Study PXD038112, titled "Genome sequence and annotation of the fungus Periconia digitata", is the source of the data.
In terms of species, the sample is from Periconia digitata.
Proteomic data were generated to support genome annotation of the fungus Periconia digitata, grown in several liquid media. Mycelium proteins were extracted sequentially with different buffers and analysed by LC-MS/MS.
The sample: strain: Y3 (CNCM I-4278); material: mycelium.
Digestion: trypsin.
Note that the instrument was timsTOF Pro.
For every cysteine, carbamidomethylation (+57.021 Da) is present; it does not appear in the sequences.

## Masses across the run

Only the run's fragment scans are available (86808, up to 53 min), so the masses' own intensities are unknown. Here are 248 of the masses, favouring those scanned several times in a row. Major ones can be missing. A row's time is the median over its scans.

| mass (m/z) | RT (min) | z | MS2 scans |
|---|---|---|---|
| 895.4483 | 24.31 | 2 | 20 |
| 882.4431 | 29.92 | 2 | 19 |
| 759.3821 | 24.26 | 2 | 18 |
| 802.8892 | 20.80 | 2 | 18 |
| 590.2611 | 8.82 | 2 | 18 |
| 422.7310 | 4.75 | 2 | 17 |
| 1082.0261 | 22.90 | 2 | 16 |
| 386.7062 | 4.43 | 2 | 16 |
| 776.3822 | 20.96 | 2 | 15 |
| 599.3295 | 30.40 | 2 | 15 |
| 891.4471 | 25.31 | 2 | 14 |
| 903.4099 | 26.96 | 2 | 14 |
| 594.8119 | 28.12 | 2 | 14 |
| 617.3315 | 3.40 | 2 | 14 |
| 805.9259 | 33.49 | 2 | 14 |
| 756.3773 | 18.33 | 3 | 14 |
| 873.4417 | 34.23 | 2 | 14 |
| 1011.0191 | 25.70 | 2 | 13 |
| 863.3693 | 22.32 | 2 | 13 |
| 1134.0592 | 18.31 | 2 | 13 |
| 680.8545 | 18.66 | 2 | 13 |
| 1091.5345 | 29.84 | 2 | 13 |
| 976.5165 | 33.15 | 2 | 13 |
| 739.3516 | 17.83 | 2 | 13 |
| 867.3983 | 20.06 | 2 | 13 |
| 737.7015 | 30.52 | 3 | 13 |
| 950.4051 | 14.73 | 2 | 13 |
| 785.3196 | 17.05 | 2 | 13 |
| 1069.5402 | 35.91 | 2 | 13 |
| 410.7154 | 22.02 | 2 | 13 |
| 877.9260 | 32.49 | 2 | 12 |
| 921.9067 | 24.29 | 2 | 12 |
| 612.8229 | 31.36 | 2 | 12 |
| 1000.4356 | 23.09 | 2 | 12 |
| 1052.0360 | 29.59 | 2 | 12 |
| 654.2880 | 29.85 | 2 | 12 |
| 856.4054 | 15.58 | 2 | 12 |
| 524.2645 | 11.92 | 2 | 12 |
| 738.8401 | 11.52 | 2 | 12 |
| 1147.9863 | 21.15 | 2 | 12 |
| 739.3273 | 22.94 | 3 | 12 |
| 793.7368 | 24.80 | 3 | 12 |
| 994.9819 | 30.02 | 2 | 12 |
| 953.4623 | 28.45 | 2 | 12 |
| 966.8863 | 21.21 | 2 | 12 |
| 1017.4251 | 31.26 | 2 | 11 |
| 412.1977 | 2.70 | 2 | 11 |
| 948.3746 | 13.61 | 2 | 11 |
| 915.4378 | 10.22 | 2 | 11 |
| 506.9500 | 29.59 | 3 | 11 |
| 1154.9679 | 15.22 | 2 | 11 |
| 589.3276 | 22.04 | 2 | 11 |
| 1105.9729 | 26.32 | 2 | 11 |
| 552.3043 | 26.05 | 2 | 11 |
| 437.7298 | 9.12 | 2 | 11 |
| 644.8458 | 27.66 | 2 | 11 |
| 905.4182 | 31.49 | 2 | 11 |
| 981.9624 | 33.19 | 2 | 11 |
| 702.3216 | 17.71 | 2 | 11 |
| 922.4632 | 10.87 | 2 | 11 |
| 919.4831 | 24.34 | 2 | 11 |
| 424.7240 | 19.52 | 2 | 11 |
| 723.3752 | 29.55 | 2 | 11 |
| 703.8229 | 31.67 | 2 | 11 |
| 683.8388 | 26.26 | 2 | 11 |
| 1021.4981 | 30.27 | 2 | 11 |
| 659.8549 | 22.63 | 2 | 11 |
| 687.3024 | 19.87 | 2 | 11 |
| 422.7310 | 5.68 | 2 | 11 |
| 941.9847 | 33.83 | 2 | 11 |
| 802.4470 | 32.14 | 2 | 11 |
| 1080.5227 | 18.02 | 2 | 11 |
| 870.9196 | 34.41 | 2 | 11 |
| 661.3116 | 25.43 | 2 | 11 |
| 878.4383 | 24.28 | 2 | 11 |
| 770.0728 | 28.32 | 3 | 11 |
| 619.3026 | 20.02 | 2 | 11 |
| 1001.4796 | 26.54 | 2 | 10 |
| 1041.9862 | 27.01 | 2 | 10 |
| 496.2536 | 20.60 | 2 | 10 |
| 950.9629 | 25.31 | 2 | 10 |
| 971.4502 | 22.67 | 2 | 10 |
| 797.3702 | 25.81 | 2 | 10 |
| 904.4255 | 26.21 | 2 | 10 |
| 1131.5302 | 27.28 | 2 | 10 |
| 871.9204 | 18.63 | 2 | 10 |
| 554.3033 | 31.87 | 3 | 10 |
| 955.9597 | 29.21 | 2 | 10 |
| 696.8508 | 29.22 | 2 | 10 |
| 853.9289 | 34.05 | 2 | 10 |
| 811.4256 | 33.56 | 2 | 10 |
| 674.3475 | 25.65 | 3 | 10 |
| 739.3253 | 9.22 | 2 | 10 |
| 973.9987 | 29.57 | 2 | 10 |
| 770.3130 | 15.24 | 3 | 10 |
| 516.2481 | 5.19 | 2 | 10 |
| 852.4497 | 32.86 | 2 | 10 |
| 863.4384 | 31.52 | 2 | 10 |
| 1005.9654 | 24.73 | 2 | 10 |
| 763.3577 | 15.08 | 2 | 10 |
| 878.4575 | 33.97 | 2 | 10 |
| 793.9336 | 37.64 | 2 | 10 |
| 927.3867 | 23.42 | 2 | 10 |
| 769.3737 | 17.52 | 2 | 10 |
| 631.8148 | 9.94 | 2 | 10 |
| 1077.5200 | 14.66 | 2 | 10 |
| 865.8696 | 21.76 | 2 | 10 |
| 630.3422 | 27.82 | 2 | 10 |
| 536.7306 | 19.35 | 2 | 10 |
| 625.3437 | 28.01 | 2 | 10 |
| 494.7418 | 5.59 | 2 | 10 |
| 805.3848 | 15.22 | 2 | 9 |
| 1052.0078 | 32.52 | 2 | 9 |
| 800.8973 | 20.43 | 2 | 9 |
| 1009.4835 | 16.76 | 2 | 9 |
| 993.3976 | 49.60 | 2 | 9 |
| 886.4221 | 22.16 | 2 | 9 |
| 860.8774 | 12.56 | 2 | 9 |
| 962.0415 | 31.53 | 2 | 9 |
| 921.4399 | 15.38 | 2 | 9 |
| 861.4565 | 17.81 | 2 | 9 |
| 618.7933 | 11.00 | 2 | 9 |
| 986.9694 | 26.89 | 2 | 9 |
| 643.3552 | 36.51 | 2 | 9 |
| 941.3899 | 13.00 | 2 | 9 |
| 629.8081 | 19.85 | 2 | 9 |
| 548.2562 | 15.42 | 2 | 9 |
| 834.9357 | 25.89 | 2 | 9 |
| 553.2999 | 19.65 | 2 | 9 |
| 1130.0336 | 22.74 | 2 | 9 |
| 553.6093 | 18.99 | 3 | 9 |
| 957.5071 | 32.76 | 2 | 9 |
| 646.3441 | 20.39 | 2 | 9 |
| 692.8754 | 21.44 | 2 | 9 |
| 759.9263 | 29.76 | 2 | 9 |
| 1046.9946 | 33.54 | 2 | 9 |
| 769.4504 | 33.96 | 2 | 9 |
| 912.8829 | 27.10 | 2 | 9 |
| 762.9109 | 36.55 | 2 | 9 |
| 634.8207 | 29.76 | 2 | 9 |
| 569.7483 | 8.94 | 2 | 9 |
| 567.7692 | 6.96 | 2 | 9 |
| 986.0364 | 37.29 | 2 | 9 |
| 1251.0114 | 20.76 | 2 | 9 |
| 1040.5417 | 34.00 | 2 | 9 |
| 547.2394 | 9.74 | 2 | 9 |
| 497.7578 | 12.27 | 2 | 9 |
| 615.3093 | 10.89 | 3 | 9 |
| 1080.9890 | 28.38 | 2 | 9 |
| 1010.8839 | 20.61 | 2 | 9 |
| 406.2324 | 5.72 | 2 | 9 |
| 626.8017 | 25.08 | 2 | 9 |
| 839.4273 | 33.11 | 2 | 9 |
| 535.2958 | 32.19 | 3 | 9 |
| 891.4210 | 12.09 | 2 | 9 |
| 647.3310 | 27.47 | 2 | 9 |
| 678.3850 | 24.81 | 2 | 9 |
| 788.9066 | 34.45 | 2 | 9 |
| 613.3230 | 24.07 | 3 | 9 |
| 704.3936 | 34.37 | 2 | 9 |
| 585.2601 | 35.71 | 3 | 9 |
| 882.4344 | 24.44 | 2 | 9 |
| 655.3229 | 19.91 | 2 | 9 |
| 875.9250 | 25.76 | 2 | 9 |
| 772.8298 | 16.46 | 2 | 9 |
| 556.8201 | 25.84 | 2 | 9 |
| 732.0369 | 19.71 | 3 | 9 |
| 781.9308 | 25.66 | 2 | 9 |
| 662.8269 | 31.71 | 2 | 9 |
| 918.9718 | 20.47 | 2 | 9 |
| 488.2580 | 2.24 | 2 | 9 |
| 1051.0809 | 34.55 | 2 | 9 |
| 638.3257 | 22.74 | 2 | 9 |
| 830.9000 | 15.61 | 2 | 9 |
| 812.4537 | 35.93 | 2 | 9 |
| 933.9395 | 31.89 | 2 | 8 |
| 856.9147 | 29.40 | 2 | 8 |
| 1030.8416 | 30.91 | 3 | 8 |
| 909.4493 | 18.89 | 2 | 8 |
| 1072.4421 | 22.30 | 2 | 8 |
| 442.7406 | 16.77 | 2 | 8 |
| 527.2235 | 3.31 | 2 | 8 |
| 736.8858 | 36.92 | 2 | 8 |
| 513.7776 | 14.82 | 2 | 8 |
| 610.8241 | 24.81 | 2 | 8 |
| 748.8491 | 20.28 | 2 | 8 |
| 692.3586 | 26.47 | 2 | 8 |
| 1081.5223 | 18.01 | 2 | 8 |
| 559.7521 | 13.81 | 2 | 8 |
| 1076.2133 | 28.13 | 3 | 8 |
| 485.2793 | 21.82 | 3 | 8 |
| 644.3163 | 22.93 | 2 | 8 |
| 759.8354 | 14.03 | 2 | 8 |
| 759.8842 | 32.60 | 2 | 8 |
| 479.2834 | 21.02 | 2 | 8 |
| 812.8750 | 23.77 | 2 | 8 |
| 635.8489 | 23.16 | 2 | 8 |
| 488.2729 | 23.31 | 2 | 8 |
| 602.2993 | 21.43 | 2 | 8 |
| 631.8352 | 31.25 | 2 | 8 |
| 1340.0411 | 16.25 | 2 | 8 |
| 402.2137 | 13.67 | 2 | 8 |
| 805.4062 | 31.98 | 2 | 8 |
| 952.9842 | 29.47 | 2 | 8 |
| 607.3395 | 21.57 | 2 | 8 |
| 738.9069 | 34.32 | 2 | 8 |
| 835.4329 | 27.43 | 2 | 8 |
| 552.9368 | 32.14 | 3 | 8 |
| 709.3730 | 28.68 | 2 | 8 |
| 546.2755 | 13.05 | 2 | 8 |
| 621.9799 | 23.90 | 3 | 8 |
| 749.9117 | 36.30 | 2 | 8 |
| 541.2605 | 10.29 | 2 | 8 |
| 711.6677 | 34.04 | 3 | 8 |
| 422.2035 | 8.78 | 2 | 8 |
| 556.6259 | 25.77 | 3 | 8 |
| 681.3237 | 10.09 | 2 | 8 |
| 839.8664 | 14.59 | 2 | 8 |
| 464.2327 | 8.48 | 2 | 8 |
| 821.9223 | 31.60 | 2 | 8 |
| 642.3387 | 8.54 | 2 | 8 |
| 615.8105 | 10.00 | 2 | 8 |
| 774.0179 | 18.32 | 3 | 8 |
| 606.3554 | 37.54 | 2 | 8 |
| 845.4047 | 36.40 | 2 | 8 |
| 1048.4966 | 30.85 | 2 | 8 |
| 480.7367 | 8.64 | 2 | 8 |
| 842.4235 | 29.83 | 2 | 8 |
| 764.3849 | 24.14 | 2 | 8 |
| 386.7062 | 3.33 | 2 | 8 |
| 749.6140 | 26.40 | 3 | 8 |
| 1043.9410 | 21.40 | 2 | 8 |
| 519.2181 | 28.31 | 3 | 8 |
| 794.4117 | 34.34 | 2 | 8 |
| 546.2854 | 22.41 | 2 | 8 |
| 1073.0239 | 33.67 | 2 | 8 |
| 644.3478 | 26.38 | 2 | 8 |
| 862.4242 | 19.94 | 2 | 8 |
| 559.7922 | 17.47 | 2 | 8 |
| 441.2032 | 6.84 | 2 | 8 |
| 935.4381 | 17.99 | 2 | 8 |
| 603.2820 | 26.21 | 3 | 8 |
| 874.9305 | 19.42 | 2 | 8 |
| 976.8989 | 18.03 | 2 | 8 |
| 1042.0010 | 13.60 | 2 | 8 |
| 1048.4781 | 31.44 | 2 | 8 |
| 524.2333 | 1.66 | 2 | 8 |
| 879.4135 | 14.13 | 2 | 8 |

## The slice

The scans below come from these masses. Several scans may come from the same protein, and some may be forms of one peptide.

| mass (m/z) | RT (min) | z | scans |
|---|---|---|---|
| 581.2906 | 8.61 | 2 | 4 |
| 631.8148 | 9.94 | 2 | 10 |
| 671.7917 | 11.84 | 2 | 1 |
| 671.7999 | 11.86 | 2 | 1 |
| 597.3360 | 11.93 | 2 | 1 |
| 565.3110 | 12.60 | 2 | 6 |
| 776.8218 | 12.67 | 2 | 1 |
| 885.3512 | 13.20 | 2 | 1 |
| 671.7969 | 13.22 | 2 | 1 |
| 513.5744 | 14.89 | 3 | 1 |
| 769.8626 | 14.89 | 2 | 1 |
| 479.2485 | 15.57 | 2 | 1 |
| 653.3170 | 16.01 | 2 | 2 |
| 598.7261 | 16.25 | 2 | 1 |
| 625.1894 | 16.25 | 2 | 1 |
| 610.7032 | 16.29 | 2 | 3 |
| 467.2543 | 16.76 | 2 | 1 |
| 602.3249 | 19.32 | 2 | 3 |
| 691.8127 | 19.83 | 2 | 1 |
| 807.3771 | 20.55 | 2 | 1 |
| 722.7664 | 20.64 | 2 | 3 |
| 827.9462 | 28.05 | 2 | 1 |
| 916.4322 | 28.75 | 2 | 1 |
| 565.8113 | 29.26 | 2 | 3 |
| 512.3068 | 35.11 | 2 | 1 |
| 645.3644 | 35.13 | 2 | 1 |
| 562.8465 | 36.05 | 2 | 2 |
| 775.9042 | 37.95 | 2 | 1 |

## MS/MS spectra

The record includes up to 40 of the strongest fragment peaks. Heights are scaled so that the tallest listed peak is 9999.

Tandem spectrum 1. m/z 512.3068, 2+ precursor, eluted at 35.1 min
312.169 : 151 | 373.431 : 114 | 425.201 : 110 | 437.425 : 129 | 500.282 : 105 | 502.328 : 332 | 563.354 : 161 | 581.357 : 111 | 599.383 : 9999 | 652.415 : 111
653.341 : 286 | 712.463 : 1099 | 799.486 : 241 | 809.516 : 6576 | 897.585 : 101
Peptide matches: {"DVPLPTILR": 0.99}
Protein: Sec1-like protein (PDIGIT_LOCUS2045, A0A9W4U4S3)
Assignments:
- y4, 502.328
- y5, 599.383
- y6, 712.463
- y7, 809.516

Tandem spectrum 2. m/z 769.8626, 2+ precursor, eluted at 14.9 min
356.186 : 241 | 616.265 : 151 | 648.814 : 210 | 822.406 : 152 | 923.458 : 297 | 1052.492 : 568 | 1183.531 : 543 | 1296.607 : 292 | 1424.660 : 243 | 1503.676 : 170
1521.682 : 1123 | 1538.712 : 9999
Peptide matches: {"NQLMETNEEFKR": 0.99}
Protein: Phosphatidate cytidylyltransferase, mitochondrial (PDIGIT_LOCUS3669, A0A9W4U938)
Assignments:
- b3, 356.186
- b5, 616.265
- y10++, 648.814
- y6, 822.406
- y7, 923.458
- y8, 1052.492
- y9, 1183.531
- y10, 1296.607
- y11, 1424.660
- p, 1538.712

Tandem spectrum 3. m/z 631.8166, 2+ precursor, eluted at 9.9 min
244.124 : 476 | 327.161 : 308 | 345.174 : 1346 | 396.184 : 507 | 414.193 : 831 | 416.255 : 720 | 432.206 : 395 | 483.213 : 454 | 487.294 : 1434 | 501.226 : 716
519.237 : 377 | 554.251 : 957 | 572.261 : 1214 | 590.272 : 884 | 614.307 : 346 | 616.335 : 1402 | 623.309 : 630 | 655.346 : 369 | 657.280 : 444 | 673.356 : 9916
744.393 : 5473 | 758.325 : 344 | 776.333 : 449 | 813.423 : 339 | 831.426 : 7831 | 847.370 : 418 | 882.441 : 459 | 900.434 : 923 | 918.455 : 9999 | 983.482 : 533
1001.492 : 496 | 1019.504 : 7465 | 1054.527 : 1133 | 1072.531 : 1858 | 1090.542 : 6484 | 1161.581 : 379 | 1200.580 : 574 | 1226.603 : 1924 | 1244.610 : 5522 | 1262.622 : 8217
Peptide matches: {"TAATSSAGEAAAVR": 0.99}
Protein: Copper transport protein (PDIGIT_LOCUS8110, A0A9W4UFH1)
Assignments:
- b3, 244.124
- b4-H2O, 327.161
- b4, 345.174
- b5-H2O, 414.193
- y4, 416.255
- b5, 432.206
- y5, 487.294
- b6-H2O, 501.226
- b6, 519.237
- b7-H2O, 572.261
- b7, 590.272
- y6, 616.335
- y7-H2O, 655.346
- y7, 673.356
- y8, 744.393
- b9-H2O, 758.325
- b9, 776.333
- y9-H2O, 813.423
- y9, 831.426
- b10, 847.370
- y10, 918.455
- y11-H2O, 1001.492
- y11, 1019.504
- y12-H2O, 1072.531
- y12, 1090.542
- y13, 1161.581
- p, 1262.622

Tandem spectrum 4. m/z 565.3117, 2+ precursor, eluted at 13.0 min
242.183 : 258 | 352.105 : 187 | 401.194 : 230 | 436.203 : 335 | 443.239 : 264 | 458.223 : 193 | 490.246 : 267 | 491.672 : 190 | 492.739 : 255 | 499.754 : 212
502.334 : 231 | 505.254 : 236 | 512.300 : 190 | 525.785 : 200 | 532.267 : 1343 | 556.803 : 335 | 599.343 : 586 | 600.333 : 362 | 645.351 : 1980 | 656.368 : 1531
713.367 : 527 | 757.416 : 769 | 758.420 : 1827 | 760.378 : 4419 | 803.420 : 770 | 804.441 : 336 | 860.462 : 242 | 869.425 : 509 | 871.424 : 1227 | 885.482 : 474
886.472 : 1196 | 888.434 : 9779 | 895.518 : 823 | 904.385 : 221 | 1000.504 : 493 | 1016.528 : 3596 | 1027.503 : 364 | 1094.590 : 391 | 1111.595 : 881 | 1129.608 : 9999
Peptide matches: {"LKQDLDIER": 0.99}
Protein: Phosphatidate cytidylyltransferase, mitochondrial (PDIGIT_LOCUS3669, A0A9W4U938)
Assignments:
- b2, 242.183
- y7-NH3++, 436.203
- y4, 532.267
- y5, 645.351
- y6, 760.378
- y7, 888.434
- y8, 1016.528
- p, 1129.608

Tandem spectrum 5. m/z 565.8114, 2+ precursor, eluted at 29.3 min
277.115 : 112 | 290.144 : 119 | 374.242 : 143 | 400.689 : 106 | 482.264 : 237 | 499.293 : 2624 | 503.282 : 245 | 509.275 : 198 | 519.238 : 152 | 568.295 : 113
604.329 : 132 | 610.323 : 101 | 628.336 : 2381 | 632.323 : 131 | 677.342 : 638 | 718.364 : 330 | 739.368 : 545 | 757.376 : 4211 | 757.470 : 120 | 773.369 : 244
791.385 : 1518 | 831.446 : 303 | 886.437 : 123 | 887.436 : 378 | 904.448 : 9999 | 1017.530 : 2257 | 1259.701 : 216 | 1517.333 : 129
Peptide matches: {"ILFEEPNIR": 0.99}
Protein: Phosphatidate cytidylyltransferase, mitochondrial (PDIGIT_LOCUS3669, A0A9W4U938)
Assignments:
- internal FE, 277.115
- b3, 374.242
- y4-NH3, 482.264
- y4, 499.293
- b4, 503.282
- y8++, 509.275
- internal LFEE, 519.238
- a5, 604.329
- y5-H2O, 610.323
- y5, 628.336
- b5, 632.323
- y6-H2O, 739.368
- y6, 757.376
- y7-H2O, 886.437
- y7, 904.448
- y8, 1017.530

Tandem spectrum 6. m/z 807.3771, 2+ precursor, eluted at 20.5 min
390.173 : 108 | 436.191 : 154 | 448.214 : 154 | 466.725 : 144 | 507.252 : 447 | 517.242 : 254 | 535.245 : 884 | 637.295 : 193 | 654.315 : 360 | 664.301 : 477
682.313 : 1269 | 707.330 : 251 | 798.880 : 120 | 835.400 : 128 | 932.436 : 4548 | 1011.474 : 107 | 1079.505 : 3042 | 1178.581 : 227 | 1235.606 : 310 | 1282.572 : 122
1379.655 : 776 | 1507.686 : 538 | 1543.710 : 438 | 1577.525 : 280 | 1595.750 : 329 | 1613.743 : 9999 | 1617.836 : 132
Peptide matches: {"AYGSGVFPQSDATASR": 0.90}
Protein: Phosphatidate cytidylyltransferase, mitochondrial (PDIGIT_LOCUS3669, A0A9W4U938)
Assignments:
- b5, 436.191
- y9++, 466.725
- a6, 507.252
- b6-H2O, 517.242
- b6, 535.245
- b7-H2O, 664.301
- b7, 682.313
- y7, 707.330
- p-NH3++, 798.880
- y8, 835.400
- y9, 932.436
- y10, 1079.505
- y11, 1178.581
- y12, 1235.606
- y14, 1379.655

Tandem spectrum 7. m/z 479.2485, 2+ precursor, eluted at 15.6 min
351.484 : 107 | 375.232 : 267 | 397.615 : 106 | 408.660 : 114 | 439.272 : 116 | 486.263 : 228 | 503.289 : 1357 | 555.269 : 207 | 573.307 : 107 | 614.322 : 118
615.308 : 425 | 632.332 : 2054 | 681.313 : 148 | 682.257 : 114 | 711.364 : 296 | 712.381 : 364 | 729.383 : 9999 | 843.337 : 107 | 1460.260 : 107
Peptide matches: {"DLPEQVTR": 0.99}
Protein: Phosphatidate cytidylyltransferase, mitochondrial (PDIGIT_LOCUS3669, A0A9W4U938)
Assignments:
- y3, 375.232
- y4-NH3, 486.263
- y4, 503.289
- y5-H2O, 614.322
- y5-NH3, 615.308
- y5, 632.332
- y6, 729.383

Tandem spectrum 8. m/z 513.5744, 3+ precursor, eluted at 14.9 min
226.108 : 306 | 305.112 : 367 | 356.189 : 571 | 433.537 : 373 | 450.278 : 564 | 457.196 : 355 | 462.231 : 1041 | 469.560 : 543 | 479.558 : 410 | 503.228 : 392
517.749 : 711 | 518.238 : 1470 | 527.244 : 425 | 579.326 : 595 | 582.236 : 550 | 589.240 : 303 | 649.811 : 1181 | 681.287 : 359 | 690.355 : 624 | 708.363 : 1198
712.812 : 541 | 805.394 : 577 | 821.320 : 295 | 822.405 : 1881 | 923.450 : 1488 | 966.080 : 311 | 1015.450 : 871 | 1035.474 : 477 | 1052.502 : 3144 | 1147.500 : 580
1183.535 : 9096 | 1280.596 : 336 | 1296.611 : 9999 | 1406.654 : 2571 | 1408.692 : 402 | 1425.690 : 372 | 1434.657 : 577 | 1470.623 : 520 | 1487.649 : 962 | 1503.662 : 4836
The same neutral mass as scan 2, at another charge and at about the same time. The peaks in common include scan 2's b3, y6, y7, y8, y9 and y10.
Peptide matches: {"NQLMETNEEFKR": 0.99}
Protein: Phosphatidate cytidylyltransferase, mitochondrial (PDIGIT_LOCUS3669, A0A9W4U938)
Assignments:
- b3, 356.189
- y3, 450.278
- y7++, 462.231
- y8-H2O++, 517.749
- y8-NH3++, 518.238
- y4, 579.326
- y5-H2O, 690.355
- y5, 708.363
- y6-NH3, 805.394
- y6, 822.405
- y7, 923.450
- y8-NH3, 1035.474
- y8, 1052.502
- y9, 1183.535
- y10, 1296.611
- y11-H2O, 1406.654

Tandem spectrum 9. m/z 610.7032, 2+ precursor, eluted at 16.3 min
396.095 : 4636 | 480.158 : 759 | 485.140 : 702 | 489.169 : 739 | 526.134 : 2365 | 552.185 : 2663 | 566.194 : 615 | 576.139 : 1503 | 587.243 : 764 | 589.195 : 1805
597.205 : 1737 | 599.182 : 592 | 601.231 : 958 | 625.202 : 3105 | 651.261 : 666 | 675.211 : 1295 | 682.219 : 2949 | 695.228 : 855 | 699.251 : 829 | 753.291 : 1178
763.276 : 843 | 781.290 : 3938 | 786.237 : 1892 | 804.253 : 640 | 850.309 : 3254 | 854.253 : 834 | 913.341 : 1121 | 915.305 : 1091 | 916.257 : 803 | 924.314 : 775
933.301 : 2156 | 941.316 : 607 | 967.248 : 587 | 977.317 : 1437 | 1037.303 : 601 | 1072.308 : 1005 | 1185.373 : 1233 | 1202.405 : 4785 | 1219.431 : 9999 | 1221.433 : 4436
Peptide matches: {"NEEEVTVCCG with an aluminium ion in place of three protons (+23.958 Da) (unlocalised)": 0.40}
Protein: Copper transport protein (PDIGIT_LOCUS8110, A0A9W4UFH1), if the peptide is right
Assignments:
- y3, 396.095
- b4, 526.134
- a5, 597.205
- b5, 625.202
- y8, 977.317

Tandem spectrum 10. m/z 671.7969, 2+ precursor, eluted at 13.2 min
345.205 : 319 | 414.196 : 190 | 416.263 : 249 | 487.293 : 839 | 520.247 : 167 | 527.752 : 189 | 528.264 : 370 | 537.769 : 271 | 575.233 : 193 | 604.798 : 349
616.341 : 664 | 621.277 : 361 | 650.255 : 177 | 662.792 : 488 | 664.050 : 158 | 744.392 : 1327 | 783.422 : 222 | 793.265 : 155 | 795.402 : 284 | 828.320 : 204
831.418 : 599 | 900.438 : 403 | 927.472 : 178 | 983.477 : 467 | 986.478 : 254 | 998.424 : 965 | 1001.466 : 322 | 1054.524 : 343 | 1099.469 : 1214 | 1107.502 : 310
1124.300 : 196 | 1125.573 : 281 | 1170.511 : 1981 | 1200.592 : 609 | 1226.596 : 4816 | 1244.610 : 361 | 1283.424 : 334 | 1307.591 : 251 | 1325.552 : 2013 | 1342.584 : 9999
Against scan 3, this peptide measures about 79.96 Da heavier. Recurring here: scan 3's y4, y5, y6, y8 and y9. Shifted by that mass: scan 3's y10 to 998.424, y11 to 1099.469, y12 to 1170.511.
Peptide matches: {"TAATS(ph)SAGEAAAVR": 0.95}
Protein: Copper transport protein (PDIGIT_LOCUS8110, A0A9W4UFH1)
Assignments:
- b5-H3PO4, 414.196
- y4, 416.263
- y5, 487.293
- y6, 616.341
- y13++, 621.277
- p-H2O++, 662.792
- y8, 744.392
- y9, 831.418
- y10-H3PO4, 900.438
- y10, 998.424
- y11, 1099.469
- y12, 1170.511
- p, 1342.584

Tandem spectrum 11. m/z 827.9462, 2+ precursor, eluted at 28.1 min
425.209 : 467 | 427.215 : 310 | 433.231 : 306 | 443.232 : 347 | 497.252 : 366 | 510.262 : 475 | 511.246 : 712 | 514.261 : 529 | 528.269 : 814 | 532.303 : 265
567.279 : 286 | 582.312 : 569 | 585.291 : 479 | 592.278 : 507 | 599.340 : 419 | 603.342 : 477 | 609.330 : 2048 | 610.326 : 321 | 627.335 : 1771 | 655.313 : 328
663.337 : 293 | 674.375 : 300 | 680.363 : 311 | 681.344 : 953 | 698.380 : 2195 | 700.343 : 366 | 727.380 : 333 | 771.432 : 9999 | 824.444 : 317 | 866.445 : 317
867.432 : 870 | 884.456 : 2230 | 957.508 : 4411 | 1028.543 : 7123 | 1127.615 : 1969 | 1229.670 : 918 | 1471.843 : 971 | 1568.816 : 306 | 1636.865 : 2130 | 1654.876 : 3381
Peptide matches: {"AINQTVAWPAAVQSAK": 0.90}
Protein: Phosphatidate cytidylyltransferase, mitochondrial (PDIGIT_LOCUS3669, A0A9W4U938)
Assignments:
- y4, 433.231
- b5-H2O, 510.262
- b5-NH3, 511.246
- b5, 528.269
- y5, 532.303
- y6, 603.342
- b6-H2O, 609.330
- b6, 627.335
- y7, 674.375
- b7-H2O, 680.363
- b7-NH3, 681.344
- b7, 698.380
- y14-NH3++, 727.380
- y8, 771.432
- b8-H2O, 866.445
- b8-NH3, 867.432
- b8, 884.456
- y9, 957.508
- y10, 1028.543
- y11, 1127.615
- p, 1654.876

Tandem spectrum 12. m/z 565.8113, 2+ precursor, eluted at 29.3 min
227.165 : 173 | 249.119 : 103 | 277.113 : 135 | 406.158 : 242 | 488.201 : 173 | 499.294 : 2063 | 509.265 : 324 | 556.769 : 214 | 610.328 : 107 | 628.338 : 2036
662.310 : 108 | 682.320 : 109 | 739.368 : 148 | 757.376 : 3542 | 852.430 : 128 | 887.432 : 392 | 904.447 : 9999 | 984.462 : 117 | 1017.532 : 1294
The same precursor as scan 5 and at about the same time. Shared peaks include scan 5's y4, y5, y6, y7, y8 and y8++.
Peptide matches: {"ILFEEPNIR": 0.99}
Protein: Phosphatidate cytidylyltransferase, mitochondrial (PDIGIT_LOCUS3669, A0A9W4U938)
Assignments:
- internal FEE, 406.158
- y4, 499.294
- y8++, 509.265
- y5-H2O, 610.328
- y5, 628.338
- y6-H2O, 739.368
- y6, 757.376
- y7-NH3, 887.432
- y7, 904.447
- y8, 1017.532

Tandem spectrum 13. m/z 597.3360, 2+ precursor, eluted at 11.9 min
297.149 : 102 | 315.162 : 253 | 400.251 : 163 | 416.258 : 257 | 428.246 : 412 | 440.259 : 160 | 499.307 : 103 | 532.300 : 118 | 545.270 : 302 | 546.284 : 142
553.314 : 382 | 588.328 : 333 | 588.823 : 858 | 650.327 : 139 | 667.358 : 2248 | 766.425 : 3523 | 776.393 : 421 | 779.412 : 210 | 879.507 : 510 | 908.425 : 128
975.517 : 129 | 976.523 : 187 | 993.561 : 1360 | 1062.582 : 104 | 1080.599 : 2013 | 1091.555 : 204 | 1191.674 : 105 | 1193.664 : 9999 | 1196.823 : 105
Peptide matches: {"ISNIVNHQLR": 0.99}
Protein: Phosphatidate cytidylyltransferase, mitochondrial (PDIGIT_LOCUS3669, A0A9W4U938)
Assignments:
- b3-H2O, 297.149
- b3, 315.162
- a4, 400.251
- y3, 416.258
- b4, 428.246
- y7++, 440.259
- y4, 553.314
- p-H2O++, 588.328
- p-NH3++, 588.823
- y5-NH3, 650.327
- y5, 667.358
- y6, 766.425
- y7, 879.507
- y8-NH3, 976.523
- y8, 993.561
- y9-H2O, 1062.582
- p, 1193.664

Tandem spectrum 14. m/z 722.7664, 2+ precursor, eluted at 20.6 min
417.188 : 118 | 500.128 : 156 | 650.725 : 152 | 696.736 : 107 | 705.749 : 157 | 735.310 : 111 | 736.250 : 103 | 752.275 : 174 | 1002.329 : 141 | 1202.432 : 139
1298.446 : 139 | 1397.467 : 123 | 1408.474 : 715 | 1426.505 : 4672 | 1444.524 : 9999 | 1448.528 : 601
Peptide matches: unidentified

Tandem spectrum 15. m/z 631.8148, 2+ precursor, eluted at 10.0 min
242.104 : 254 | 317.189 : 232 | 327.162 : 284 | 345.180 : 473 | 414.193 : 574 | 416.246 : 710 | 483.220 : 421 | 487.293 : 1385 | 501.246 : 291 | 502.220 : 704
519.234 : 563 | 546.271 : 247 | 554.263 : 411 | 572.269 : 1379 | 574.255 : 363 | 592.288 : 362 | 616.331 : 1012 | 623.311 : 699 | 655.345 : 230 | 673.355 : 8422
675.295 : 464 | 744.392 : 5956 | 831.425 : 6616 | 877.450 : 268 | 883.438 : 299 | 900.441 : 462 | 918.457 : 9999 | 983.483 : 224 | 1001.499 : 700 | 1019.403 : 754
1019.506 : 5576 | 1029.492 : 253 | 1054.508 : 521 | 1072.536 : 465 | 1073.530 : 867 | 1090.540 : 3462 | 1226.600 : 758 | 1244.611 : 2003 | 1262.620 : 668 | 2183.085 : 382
The same precursor as scan 3 and at about the same time. Recurring here: scan 3's y5, y6, y7, y8, y9, y10, y11 and y12.
Peptide matches: {"TAATSSAGEAAAVR": 0.99}
Protein: Copper transport protein (PDIGIT_LOCUS8110, A0A9W4UFH1)
Assignments:
- b4-H2O, 327.162
- b5-H2O, 414.193
- y5, 487.293
- y11-H2O++, 501.246
- b6, 519.234
- b7-H2O, 572.269
- y6, 616.331
- p-NH3++, 623.311
- y7-H2O, 655.345
- y7, 673.355
- y8, 744.392
- y9, 831.425
- y10-H2O, 900.441
- y10, 918.457
- y11-H2O, 1001.499
- y11, 1019.506
- y12-H2O, 1072.536
- y12, 1090.540
- p, 1262.620

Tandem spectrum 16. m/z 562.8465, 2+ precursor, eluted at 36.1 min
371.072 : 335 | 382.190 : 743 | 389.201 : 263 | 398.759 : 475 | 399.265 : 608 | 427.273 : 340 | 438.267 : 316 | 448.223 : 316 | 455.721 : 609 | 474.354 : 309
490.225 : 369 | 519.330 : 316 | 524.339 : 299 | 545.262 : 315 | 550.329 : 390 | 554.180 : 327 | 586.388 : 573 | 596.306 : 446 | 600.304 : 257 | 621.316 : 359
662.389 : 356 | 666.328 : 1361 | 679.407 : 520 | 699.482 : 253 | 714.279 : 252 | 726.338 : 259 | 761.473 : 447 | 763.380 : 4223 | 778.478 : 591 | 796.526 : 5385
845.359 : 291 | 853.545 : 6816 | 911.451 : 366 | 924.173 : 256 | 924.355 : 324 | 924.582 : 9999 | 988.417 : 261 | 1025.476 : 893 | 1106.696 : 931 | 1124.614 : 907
Peptide matches: {"SLAGPLNLLVK": 0.99}
Protein: Sec1-like protein (PDIGIT_LOCUS2045, A0A9W4U4S3)
Assignments:
- y7++, 398.759
- y8++, 427.273
- internal PLNL, 438.267
- y10++, 519.330
- y5, 586.388
- y6, 699.482
- y7, 796.526
- y8, 853.545
- y9, 924.582

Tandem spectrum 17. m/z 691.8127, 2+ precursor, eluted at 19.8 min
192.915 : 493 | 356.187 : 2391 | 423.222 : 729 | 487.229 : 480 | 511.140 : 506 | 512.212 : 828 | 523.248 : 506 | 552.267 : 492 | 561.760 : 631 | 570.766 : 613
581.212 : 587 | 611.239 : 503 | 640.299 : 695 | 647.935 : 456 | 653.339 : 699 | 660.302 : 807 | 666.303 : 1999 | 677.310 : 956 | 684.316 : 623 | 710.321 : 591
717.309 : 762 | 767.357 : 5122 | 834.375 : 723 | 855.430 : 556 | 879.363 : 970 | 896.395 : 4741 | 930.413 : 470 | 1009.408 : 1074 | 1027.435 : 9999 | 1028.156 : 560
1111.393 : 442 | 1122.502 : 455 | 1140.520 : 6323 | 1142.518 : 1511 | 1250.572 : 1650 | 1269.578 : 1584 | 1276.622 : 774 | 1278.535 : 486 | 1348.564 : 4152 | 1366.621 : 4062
Relative to scan 8, the neutral mass is about 156.09 Da lighter. Recurring here: that scan's b3. Moved by the same mass: scan 8's y5 to 552.267 (y4 here), y6 to 666.303 (y5 here), y7 to 767.357 (y6 here), y8 to 896.395 (y7 here), y9 to 1027.435 (y8 here).
Peptide matches: {"NQLMETNEEFK": 0.99}
Protein: Phosphatidate cytidylyltransferase, mitochondrial (PDIGIT_LOCUS3669, A0A9W4U938)
Assignments:
- b3, 356.187
- y3, 423.222
- b4, 487.229
- y4, 552.267
- y9-H2O++, 561.760
- y9++, 570.766
- y5, 666.303
- y6, 767.357
- y7-NH3, 879.363
- y7, 896.395
- y8, 1027.435
- y9-H2O, 1122.502
- y9, 1140.520
- y10-H2O, 1250.572

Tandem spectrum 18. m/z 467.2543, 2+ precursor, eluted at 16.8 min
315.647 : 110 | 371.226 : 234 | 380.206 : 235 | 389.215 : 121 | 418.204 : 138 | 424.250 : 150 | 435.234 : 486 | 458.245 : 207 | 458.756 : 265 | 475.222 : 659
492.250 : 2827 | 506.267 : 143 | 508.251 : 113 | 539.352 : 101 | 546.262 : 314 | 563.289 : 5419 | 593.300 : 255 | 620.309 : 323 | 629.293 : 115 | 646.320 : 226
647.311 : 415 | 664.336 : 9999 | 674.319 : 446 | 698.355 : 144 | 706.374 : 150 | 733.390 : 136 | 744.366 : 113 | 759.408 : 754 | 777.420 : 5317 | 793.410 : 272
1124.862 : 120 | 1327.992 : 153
Peptide matches: {"GVLTAGPYR": 0.99}
Protein: Phosphatidate cytidylyltransferase, mitochondrial (PDIGIT_LOCUS3669, A0A9W4U938)
Assignments:
- b4, 371.226
- y7-H2O++, 380.206
- y7++, 389.215
- y3-NH3, 418.204
- b5-H2O, 424.250
- y3, 435.234
- p-H2O++, 458.245
- y4-NH3, 475.222
- y4, 492.250
- y5-NH3, 546.262
- y5, 563.289
- y6-H2O, 646.320
- y6-NH3, 647.311
- y6, 664.336
- b8, 759.408
- y7, 777.420

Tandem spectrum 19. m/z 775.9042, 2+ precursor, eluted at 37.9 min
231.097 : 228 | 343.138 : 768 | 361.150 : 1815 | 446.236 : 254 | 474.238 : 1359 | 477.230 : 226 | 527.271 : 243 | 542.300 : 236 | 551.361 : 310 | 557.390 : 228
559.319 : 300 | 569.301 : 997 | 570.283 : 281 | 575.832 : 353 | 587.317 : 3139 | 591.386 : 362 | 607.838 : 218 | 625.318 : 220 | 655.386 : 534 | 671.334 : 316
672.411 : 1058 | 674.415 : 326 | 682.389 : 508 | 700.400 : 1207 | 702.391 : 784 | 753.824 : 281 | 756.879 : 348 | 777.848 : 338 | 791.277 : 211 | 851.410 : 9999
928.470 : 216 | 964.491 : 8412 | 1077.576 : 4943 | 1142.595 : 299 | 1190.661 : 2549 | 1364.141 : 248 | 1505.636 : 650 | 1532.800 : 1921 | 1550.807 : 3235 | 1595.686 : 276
Peptide matches: {"CSLLLLPETFTEK": 0.90}
Protein: Phosphatidate cytidylyltransferase, mitochondrial (PDIGIT_LOCUS3669, A0A9W4U938)
Assignments:
- internal ET, 231.097
- b3-H2O, 343.138
- b3, 361.150
- b4, 474.238
- b5-H2O, 569.301
- b5, 587.317
- y5, 625.318
- a6, 672.411
- b6-H2O, 682.389
- b6, 700.400
- y7, 851.410
- y8, 964.491
- y9, 1077.576
- y10, 1190.661
- p, 1550.807

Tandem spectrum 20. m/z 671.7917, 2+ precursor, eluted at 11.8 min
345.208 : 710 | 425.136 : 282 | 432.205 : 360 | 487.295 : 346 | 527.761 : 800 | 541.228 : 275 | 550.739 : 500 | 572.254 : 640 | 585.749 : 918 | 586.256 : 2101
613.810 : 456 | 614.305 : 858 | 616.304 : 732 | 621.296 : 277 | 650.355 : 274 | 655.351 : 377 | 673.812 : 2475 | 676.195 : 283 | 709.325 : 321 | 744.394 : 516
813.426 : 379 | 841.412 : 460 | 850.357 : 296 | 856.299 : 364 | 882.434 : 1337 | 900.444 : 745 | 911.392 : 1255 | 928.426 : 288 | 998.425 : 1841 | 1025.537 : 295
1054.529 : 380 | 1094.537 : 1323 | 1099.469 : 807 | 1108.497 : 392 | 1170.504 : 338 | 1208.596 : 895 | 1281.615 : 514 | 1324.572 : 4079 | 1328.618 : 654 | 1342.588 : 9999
The same precursor as scan 10. A modification may sit on another residue here, which would move the fragments between the two sites. The peaks in common include scan 10's y5, y8, y10, y11 and y12.
Peptide matches: {"TAATSS(ph)AGEAAAVR": 0.90}
Protein: Copper transport protein (PDIGIT_LOCUS8110, A0A9W4UFH1)
Assignments:
- b5, 432.205
- y5, 487.295
- y11-H2O++, 541.228
- y7-H2O, 655.351
- y8, 744.394
- b9, 856.299
- y10-H3PO4, 900.444
- y9, 911.392
- y10, 998.425
- y11, 1099.469
- y12, 1170.504
- p, 1342.588

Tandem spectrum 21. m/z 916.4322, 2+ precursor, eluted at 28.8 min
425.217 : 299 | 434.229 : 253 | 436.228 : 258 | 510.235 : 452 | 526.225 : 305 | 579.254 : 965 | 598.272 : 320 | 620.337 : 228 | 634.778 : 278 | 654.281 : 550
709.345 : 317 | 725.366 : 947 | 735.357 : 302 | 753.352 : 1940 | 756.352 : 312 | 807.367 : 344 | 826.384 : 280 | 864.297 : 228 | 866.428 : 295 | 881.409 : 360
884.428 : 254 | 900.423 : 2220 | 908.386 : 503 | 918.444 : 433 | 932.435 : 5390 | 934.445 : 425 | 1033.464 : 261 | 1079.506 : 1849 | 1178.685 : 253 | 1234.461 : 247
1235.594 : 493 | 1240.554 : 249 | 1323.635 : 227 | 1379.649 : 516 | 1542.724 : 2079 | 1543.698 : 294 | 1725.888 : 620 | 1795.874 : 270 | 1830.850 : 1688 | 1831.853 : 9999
Compared with scan 6, this peptide measures about 218.11 Da heavier. The peaks in common include that scan's y9, y10, y12 and y14. Moved by the same mass: that scan's b6 to 753.352 (b8 here), b7 to 900.423 (b9 here).
Peptide matches: {"AFAYGSGVFPQSDATASR": 0.99}
Protein: Phosphatidate cytidylyltransferase, mitochondrial (PDIGIT_LOCUS3669, A0A9W4U938)
Assignments:
- y4, 434.229
- b5, 510.235
- b6-H2O, 579.254
- b7, 654.281
- b8-H2O, 735.357
- b8, 753.352
- y16++, 807.367
- b9, 900.423
- y9, 932.435
- y10, 1079.506
- y12, 1235.594
- y14, 1379.649
- y15, 1542.724
- p, 1831.853

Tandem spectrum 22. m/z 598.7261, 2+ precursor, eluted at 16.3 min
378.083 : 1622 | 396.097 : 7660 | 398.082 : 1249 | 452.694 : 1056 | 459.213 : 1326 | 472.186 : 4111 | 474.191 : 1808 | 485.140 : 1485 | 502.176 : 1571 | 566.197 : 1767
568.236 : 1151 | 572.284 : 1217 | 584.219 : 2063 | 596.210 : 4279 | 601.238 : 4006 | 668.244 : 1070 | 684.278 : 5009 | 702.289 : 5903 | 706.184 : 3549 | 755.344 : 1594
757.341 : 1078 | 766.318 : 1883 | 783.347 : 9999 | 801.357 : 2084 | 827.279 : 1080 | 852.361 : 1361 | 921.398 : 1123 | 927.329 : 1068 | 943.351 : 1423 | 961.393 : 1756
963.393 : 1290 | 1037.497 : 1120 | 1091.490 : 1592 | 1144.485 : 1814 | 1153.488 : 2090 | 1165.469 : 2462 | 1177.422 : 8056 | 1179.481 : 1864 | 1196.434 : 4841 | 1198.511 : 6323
Peptide matches: {"NEEEVTVCCG": 0.99}
Protein: Copper transport protein (PDIGIT_LOCUS8110, A0A9W4UFH1)
Assignments:
- y3, 396.097
- b4-NH3, 485.140
- b4, 502.176
- b5-NH3, 584.219
- y5, 596.210
- b5, 601.238
- b6-H2O, 684.278
- b6, 702.289
- b7-H2O, 783.347
- b7, 801.357
- b8, 961.393

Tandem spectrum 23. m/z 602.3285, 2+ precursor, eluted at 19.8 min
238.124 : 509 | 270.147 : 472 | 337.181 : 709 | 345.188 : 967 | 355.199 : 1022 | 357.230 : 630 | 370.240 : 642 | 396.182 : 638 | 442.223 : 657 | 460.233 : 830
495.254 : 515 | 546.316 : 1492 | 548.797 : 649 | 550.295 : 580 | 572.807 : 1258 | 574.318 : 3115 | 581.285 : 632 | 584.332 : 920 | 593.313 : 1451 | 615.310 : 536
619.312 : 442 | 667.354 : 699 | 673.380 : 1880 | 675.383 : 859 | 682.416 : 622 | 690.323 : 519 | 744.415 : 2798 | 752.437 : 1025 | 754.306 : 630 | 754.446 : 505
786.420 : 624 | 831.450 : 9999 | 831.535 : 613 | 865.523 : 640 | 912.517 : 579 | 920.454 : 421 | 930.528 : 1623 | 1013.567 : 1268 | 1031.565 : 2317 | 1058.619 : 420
Peptide matches: {"ATTVSAVADQIK": 0.99}
Protein: Sec1-like protein (PDIGIT_LOCUS2045, A0A9W4U4S3)
Assignments:
- b4-H2O, 355.199
- y3-H2O, 370.240
- b5-H2O, 442.223
- b5, 460.233
- y5, 574.318
- p-H2O++, 593.313
- y6, 673.380
- y7, 744.415
- y8, 831.450
- y9-H2O, 912.517
- y9, 930.528
- y10-H2O, 1013.567
- y10, 1031.565

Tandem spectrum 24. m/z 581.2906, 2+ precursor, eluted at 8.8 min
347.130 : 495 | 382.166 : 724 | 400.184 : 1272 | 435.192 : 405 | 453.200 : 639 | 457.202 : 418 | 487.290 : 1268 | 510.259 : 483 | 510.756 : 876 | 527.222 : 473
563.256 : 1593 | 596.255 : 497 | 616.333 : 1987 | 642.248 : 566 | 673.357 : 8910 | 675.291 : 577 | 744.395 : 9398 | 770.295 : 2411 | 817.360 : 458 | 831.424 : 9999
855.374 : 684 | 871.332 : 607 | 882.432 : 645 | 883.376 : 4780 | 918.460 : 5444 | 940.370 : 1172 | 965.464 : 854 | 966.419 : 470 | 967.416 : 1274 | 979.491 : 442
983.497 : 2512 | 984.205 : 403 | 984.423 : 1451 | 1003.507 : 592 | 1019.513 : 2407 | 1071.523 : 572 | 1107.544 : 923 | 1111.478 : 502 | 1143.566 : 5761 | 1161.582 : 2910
Compared with scan 15, this peptide measures about 101.05 Da lighter. Recurring here: that scan's y5, y6, y7, y8, y9, y10 and y11.
Peptide matches: {"AATSSAGEAAAVR": 0.99}
Protein: Copper transport protein (PDIGIT_LOCUS8110, A0A9W4UFH1)
Assignments:
- b5-H2O, 400.184
- y5, 487.290
- y11++, 510.259
- y6, 616.333
- y7, 673.357
- b8, 675.291
- y8, 744.395
- b10, 817.360
- y9, 831.424
- y10, 918.460
- y11, 1019.513
- p, 1161.582

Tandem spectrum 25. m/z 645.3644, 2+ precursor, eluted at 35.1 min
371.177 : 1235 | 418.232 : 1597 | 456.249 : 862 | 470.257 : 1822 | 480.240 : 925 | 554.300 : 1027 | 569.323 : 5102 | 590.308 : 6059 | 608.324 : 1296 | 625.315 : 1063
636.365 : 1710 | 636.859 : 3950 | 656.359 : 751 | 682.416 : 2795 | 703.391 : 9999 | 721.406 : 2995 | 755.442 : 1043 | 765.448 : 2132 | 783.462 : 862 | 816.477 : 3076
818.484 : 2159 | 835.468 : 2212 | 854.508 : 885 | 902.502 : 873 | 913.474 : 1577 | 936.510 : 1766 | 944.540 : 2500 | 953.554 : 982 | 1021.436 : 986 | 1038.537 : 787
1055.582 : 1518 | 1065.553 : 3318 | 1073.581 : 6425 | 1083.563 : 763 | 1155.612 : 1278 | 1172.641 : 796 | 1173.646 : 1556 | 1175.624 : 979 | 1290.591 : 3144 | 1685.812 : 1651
Peptide matches: no confident match

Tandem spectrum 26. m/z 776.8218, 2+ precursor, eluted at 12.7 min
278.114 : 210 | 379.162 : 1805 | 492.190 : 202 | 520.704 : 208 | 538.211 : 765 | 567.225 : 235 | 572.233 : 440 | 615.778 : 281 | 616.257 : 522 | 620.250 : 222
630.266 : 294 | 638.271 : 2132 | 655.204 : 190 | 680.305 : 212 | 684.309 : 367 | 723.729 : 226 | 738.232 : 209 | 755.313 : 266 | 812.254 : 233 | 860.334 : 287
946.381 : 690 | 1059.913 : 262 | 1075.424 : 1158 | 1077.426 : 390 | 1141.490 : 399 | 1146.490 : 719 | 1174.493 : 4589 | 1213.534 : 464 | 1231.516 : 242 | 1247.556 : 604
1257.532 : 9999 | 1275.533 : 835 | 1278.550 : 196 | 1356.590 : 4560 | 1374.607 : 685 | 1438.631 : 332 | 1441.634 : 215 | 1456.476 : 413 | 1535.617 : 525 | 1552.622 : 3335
Peptide matches: {"SGASDRNEEEVTVC": 0.75}
Protein: Copper transport protein (PDIGIT_LOCUS8110, A0A9W4UFH1), if the peptide is right
Assignments:
- y2, 278.114
- y3, 379.162
- b10++, 538.211
- b12++, 638.271
- b9, 946.381
- b10, 1075.424
- a11, 1146.490
- b11, 1174.493
- b12-H2O, 1257.532
- b12, 1275.533
- b13-H2O, 1356.590
- b13, 1374.607

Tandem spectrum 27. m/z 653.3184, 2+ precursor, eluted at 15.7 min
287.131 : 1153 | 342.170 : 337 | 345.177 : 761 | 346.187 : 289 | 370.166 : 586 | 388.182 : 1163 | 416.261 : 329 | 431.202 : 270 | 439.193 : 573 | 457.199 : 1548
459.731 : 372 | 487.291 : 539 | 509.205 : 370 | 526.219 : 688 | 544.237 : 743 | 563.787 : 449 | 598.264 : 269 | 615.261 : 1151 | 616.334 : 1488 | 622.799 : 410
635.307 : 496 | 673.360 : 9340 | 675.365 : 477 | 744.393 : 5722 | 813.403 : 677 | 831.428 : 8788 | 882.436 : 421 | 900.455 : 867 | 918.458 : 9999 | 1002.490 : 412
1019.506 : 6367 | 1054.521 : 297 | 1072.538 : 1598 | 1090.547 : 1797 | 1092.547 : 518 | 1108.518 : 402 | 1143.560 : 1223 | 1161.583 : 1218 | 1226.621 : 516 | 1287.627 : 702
Against scan 3, this peptide measures about 43.00 Da heavier. Recurring here: scan 3's y6, y7, y8, y9, y10, y11, y12 and y13. Shifted by that mass: scan 3's b3 to 287.131, b4 to 388.182.
Peptide matches: {"(carb)-TAATSSAGEAAAVR": 0.85}
Protein: Copper transport protein (PDIGIT_LOCUS8110, A0A9W4UFH1)
Assignments:
- b3, 287.131
- b4-H2O, 370.166
- b4, 388.182
- y4, 416.261
- b5-H2O, 457.199
- y10++, 459.731
- y5, 487.291
- b6-H2O, 544.237
- b7-H2O, 615.261
- y6, 616.334
- y7, 673.360
- y8, 744.393
- y9-H2O, 813.403
- y9, 831.428
- y10-H2O, 900.455
- y10, 918.458
- y11-NH3, 1002.490
- y11, 1019.506
- y12-H2O, 1072.538
- y12, 1090.547
- y13-H2O, 1143.560
- y13, 1161.583

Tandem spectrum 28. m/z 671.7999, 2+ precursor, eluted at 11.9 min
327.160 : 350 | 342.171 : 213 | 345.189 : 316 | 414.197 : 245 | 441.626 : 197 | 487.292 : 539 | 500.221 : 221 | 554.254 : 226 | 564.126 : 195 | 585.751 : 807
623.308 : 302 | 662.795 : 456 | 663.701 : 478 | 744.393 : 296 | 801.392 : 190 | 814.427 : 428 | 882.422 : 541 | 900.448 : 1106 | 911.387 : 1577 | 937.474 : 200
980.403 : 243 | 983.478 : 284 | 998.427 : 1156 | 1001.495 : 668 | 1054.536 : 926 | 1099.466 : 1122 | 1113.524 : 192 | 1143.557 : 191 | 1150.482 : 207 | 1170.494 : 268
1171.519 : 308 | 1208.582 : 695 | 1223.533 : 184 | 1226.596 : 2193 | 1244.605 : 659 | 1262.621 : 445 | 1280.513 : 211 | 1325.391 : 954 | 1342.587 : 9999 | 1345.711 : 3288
Same precursor as scan 10. A modification may sit on another residue here, which would move the fragments between the two sites. Shared peaks include scan 10's y5, y8, y10, y11 and y12.
Peptide matches: {"TAATSS(ph)AGEAAAVR": 0.95}
Protein: Copper transport protein (PDIGIT_LOCUS8110, A0A9W4UFH1)
Assignments:
- b4-H2O, 327.160
- b5-H2O, 414.197
- y5, 487.292
- y12++, 585.751
- p-H2O++, 662.795
- y8, 744.393
- y10-H3PO4, 900.448
- y9, 911.387
- y10-H2O, 980.403
- y10, 998.427
- y11-H3PO4, 1001.495
- y11, 1099.466
- y13-H3PO4, 1143.557
- b13-H2O, 1150.482
- y12, 1170.494
- y13-H2O, 1223.533
- p, 1342.587

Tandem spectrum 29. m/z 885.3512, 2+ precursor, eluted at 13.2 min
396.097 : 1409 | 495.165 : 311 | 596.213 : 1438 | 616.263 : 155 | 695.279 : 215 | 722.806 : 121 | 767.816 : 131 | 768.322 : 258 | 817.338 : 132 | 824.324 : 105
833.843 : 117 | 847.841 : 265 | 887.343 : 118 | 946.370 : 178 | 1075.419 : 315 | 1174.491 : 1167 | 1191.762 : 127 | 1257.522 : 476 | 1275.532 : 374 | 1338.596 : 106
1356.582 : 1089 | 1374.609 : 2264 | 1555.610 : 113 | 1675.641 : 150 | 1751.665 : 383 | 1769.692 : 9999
Relative to scan 22, the neutral mass is about 573.25 Da heavier. Recurring here: scan 22's y3 and y5. Moved by the same mass: scan 22's b4 to 1075.419 (b10 here), b5 to 1174.491 (b11 here), b6 to 1275.532 (b12 here), b7 to 1374.609 (b13 here).
Peptide matches: {"SGASDRNEEEVTVCCG": 0.99}
Protein: Copper transport protein (PDIGIT_LOCUS8110, A0A9W4UFH1)
Assignments:
- y3, 396.097
- y4, 495.165
- y5, 596.213
- y6, 695.279
- b14++, 767.816
- b8, 817.338
- y7, 824.324
- b15++, 847.841
- b9, 946.370
- b10, 1075.419
- b11, 1174.491
- b12-H2O, 1257.522
- b12, 1275.532
- b13-H2O, 1356.582
- b13, 1374.609
- p, 1769.692

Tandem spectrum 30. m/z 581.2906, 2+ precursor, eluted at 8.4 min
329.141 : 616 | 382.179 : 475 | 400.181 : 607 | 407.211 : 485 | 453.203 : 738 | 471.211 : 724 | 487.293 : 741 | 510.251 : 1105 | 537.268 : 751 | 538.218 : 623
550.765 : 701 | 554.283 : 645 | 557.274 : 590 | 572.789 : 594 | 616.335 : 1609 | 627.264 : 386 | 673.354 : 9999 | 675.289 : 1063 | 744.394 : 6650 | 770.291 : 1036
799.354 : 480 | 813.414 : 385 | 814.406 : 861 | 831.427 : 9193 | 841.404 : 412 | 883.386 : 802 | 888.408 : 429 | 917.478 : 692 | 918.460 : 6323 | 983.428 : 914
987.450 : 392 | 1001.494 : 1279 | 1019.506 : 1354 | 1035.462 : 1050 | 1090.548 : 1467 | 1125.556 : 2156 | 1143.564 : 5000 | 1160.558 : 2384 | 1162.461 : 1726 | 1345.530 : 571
The same precursor as scan 24 and at about the same time. Shared peaks include scan 24's y5, y6, y7, y8, y9, y10, y11 and y11++.
Peptide matches: {"AATSSAGEAAAVR": 0.99}
Protein: Copper transport protein (PDIGIT_LOCUS8110, A0A9W4UFH1)
Assignments:
- internal AGEA, 329.141
- b5-H2O, 400.181
- y9-H2O++, 407.211
- b6-H2O, 471.211
- y5, 487.293
- y11++, 510.251
- y12-NH3++, 537.268
- p-NH3++, 572.789
- y6, 616.335
- y7, 673.354
- b8, 675.289
- y8, 744.394
- b10-H2O, 799.354
- y9-H2O, 813.414
- y9-NH3, 814.406
- y9, 831.427
- b11, 888.408
- y10, 918.460
- b12, 987.450
- y11-H2O, 1001.494
- y11, 1019.506
- y12, 1090.548

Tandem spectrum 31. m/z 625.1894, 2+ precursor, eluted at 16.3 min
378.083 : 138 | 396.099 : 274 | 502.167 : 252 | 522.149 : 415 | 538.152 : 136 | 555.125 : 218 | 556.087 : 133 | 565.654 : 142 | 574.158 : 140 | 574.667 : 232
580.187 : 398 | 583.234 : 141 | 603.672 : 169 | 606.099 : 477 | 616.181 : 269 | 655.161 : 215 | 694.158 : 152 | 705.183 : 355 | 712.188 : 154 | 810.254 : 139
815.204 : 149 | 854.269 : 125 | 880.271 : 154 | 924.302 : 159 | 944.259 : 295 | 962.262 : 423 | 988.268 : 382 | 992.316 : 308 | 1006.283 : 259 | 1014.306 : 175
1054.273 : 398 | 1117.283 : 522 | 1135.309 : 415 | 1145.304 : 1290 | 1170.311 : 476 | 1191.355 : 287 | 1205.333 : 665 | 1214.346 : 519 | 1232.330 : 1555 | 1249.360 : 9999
Peptide matches: {"NEEEVTVCCG with an iron(III) ion in place of three protons (+52.911 Da) (unlocalised)": 0.40}
Protein: Copper transport protein (PDIGIT_LOCUS8110, A0A9W4UFH1), if the peptide is right
Assignments:
- y3, 396.099
- p-H2O++, 616.181
- b7, 854.269
- y8-H2O, 988.268
- y8, 1006.283
- b8, 1014.306
- y9, 1135.309
- p, 1249.360

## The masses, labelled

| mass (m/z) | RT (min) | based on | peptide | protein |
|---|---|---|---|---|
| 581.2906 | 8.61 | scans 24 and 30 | AATSSAGEAAAVR | Copper transport protein (A0A9W4UFH1) |
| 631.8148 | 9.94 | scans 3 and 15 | TAATSSAGEAAAVR | Copper transport protein (A0A9W4UFH1) |
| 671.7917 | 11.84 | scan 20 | TAATSS(ph)AGEAAAVR | Copper transport protein (A0A9W4UFH1) |
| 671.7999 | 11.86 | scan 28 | TAATSS(ph)AGEAAAVR | Copper transport protein (A0A9W4UFH1) |
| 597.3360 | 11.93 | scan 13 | ISNIVNHQLR | Phosphatidate cytidylyltransferase, mitochondrial (A0A9W4U938) |
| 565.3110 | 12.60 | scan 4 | LKQDLDIER | Phosphatidate cytidylyltransferase, mitochondrial (A0A9W4U938) |
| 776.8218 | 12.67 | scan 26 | SGASDRNEEEVTVC (uncertain) | Copper transport protein (A0A9W4UFH1), if the peptide is right |
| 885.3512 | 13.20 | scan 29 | SGASDRNEEEVTVCCG | Copper transport protein (A0A9W4UFH1) |
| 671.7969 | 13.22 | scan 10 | TAATS(ph)SAGEAAAVR | Copper transport protein (A0A9W4UFH1) |
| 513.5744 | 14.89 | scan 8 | NQLMETNEEFKR | Phosphatidate cytidylyltransferase, mitochondrial (A0A9W4U938) |
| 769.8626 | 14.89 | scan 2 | NQLMETNEEFKR | Phosphatidate cytidylyltransferase, mitochondrial (A0A9W4U938) |
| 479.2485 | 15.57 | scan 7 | DLPEQVTR | Phosphatidate cytidylyltransferase, mitochondrial (A0A9W4U938) |
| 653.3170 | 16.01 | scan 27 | (carb)-TAATSSAGEAAAVR | Copper transport protein (A0A9W4UFH1) |
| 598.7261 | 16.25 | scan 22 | NEEEVTVCCG | Copper transport protein (A0A9W4UFH1) |
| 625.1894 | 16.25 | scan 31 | NEEEVTVCCG with an iron(III) ion in place of three protons (+52.911 Da); the site is not settled (only a guess) | Copper transport protein (A0A9W4UFH1), if the peptide is right |
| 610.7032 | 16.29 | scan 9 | NEEEVTVCCG with an aluminium ion in place of three protons (+23.958 Da); the site is not settled (only a guess) | Copper transport protein (A0A9W4UFH1), if the peptide is right |
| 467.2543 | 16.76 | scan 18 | GVLTAGPYR | Phosphatidate cytidylyltransferase, mitochondrial (A0A9W4U938) |
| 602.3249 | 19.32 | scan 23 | ATTVSAVADQIK | Sec1-like protein (A0A9W4U4S3) |
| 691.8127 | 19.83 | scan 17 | NQLMETNEEFK | Phosphatidate cytidylyltransferase, mitochondrial (A0A9W4U938) |
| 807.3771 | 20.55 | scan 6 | AYGSGVFPQSDATASR | Phosphatidate cytidylyltransferase, mitochondrial (A0A9W4U938) |
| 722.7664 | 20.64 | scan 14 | unknown | - |
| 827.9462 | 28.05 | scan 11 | AINQTVAWPAAVQSAK | Phosphatidate cytidylyltransferase, mitochondrial (A0A9W4U938) |
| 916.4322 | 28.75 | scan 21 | AFAYGSGVFPQSDATASR | Phosphatidate cytidylyltransferase, mitochondrial (A0A9W4U938) |
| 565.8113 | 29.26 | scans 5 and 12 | ILFEEPNIR | Phosphatidate cytidylyltransferase, mitochondrial (A0A9W4U938) |
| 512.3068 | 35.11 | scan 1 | DVPLPTILR | Sec1-like protein (A0A9W4U4S3) |
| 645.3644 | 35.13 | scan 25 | unknown | - |
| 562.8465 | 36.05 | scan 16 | SLAGPLNLLVK | Sec1-like protein (A0A9W4U4S3) |
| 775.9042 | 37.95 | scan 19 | CSLLLLPETFTEK | Phosphatidate cytidylyltransferase, mitochondrial (A0A9W4U938) |

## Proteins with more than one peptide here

- Scans 1, 16 and 23: 3 peptides of Sec1-like protein (PDIGIT_LOCUS2045, A0A9W4U4S3). These scans cover residues 38-48, 84-95 and 410-418 of its 658 residues.
- Scans 2, 4, 5, 6, 7, 8, 11, 12, 13, 17, 18, 19 and 21: 11 peptides of Phosphatidate cytidylyltransferase, mitochondrial (PDIGIT_LOCUS3669, A0A9W4U938). These scans cover residues 66-77, 92-109, 223-231, 244-256, 283-292, 331-339 and 402-434 of its 450 residues.
- Scans 3, 10, 15, 20, 22, 24, 27, 28, 29 and 30: 4 peptides of Copper transport protein (PDIGIT_LOCUS8110, A0A9W4UFH1). These scans cover residues 125-138 and 203-218 of its 218 residues. Scans 9, 26 and 31 may belong here too.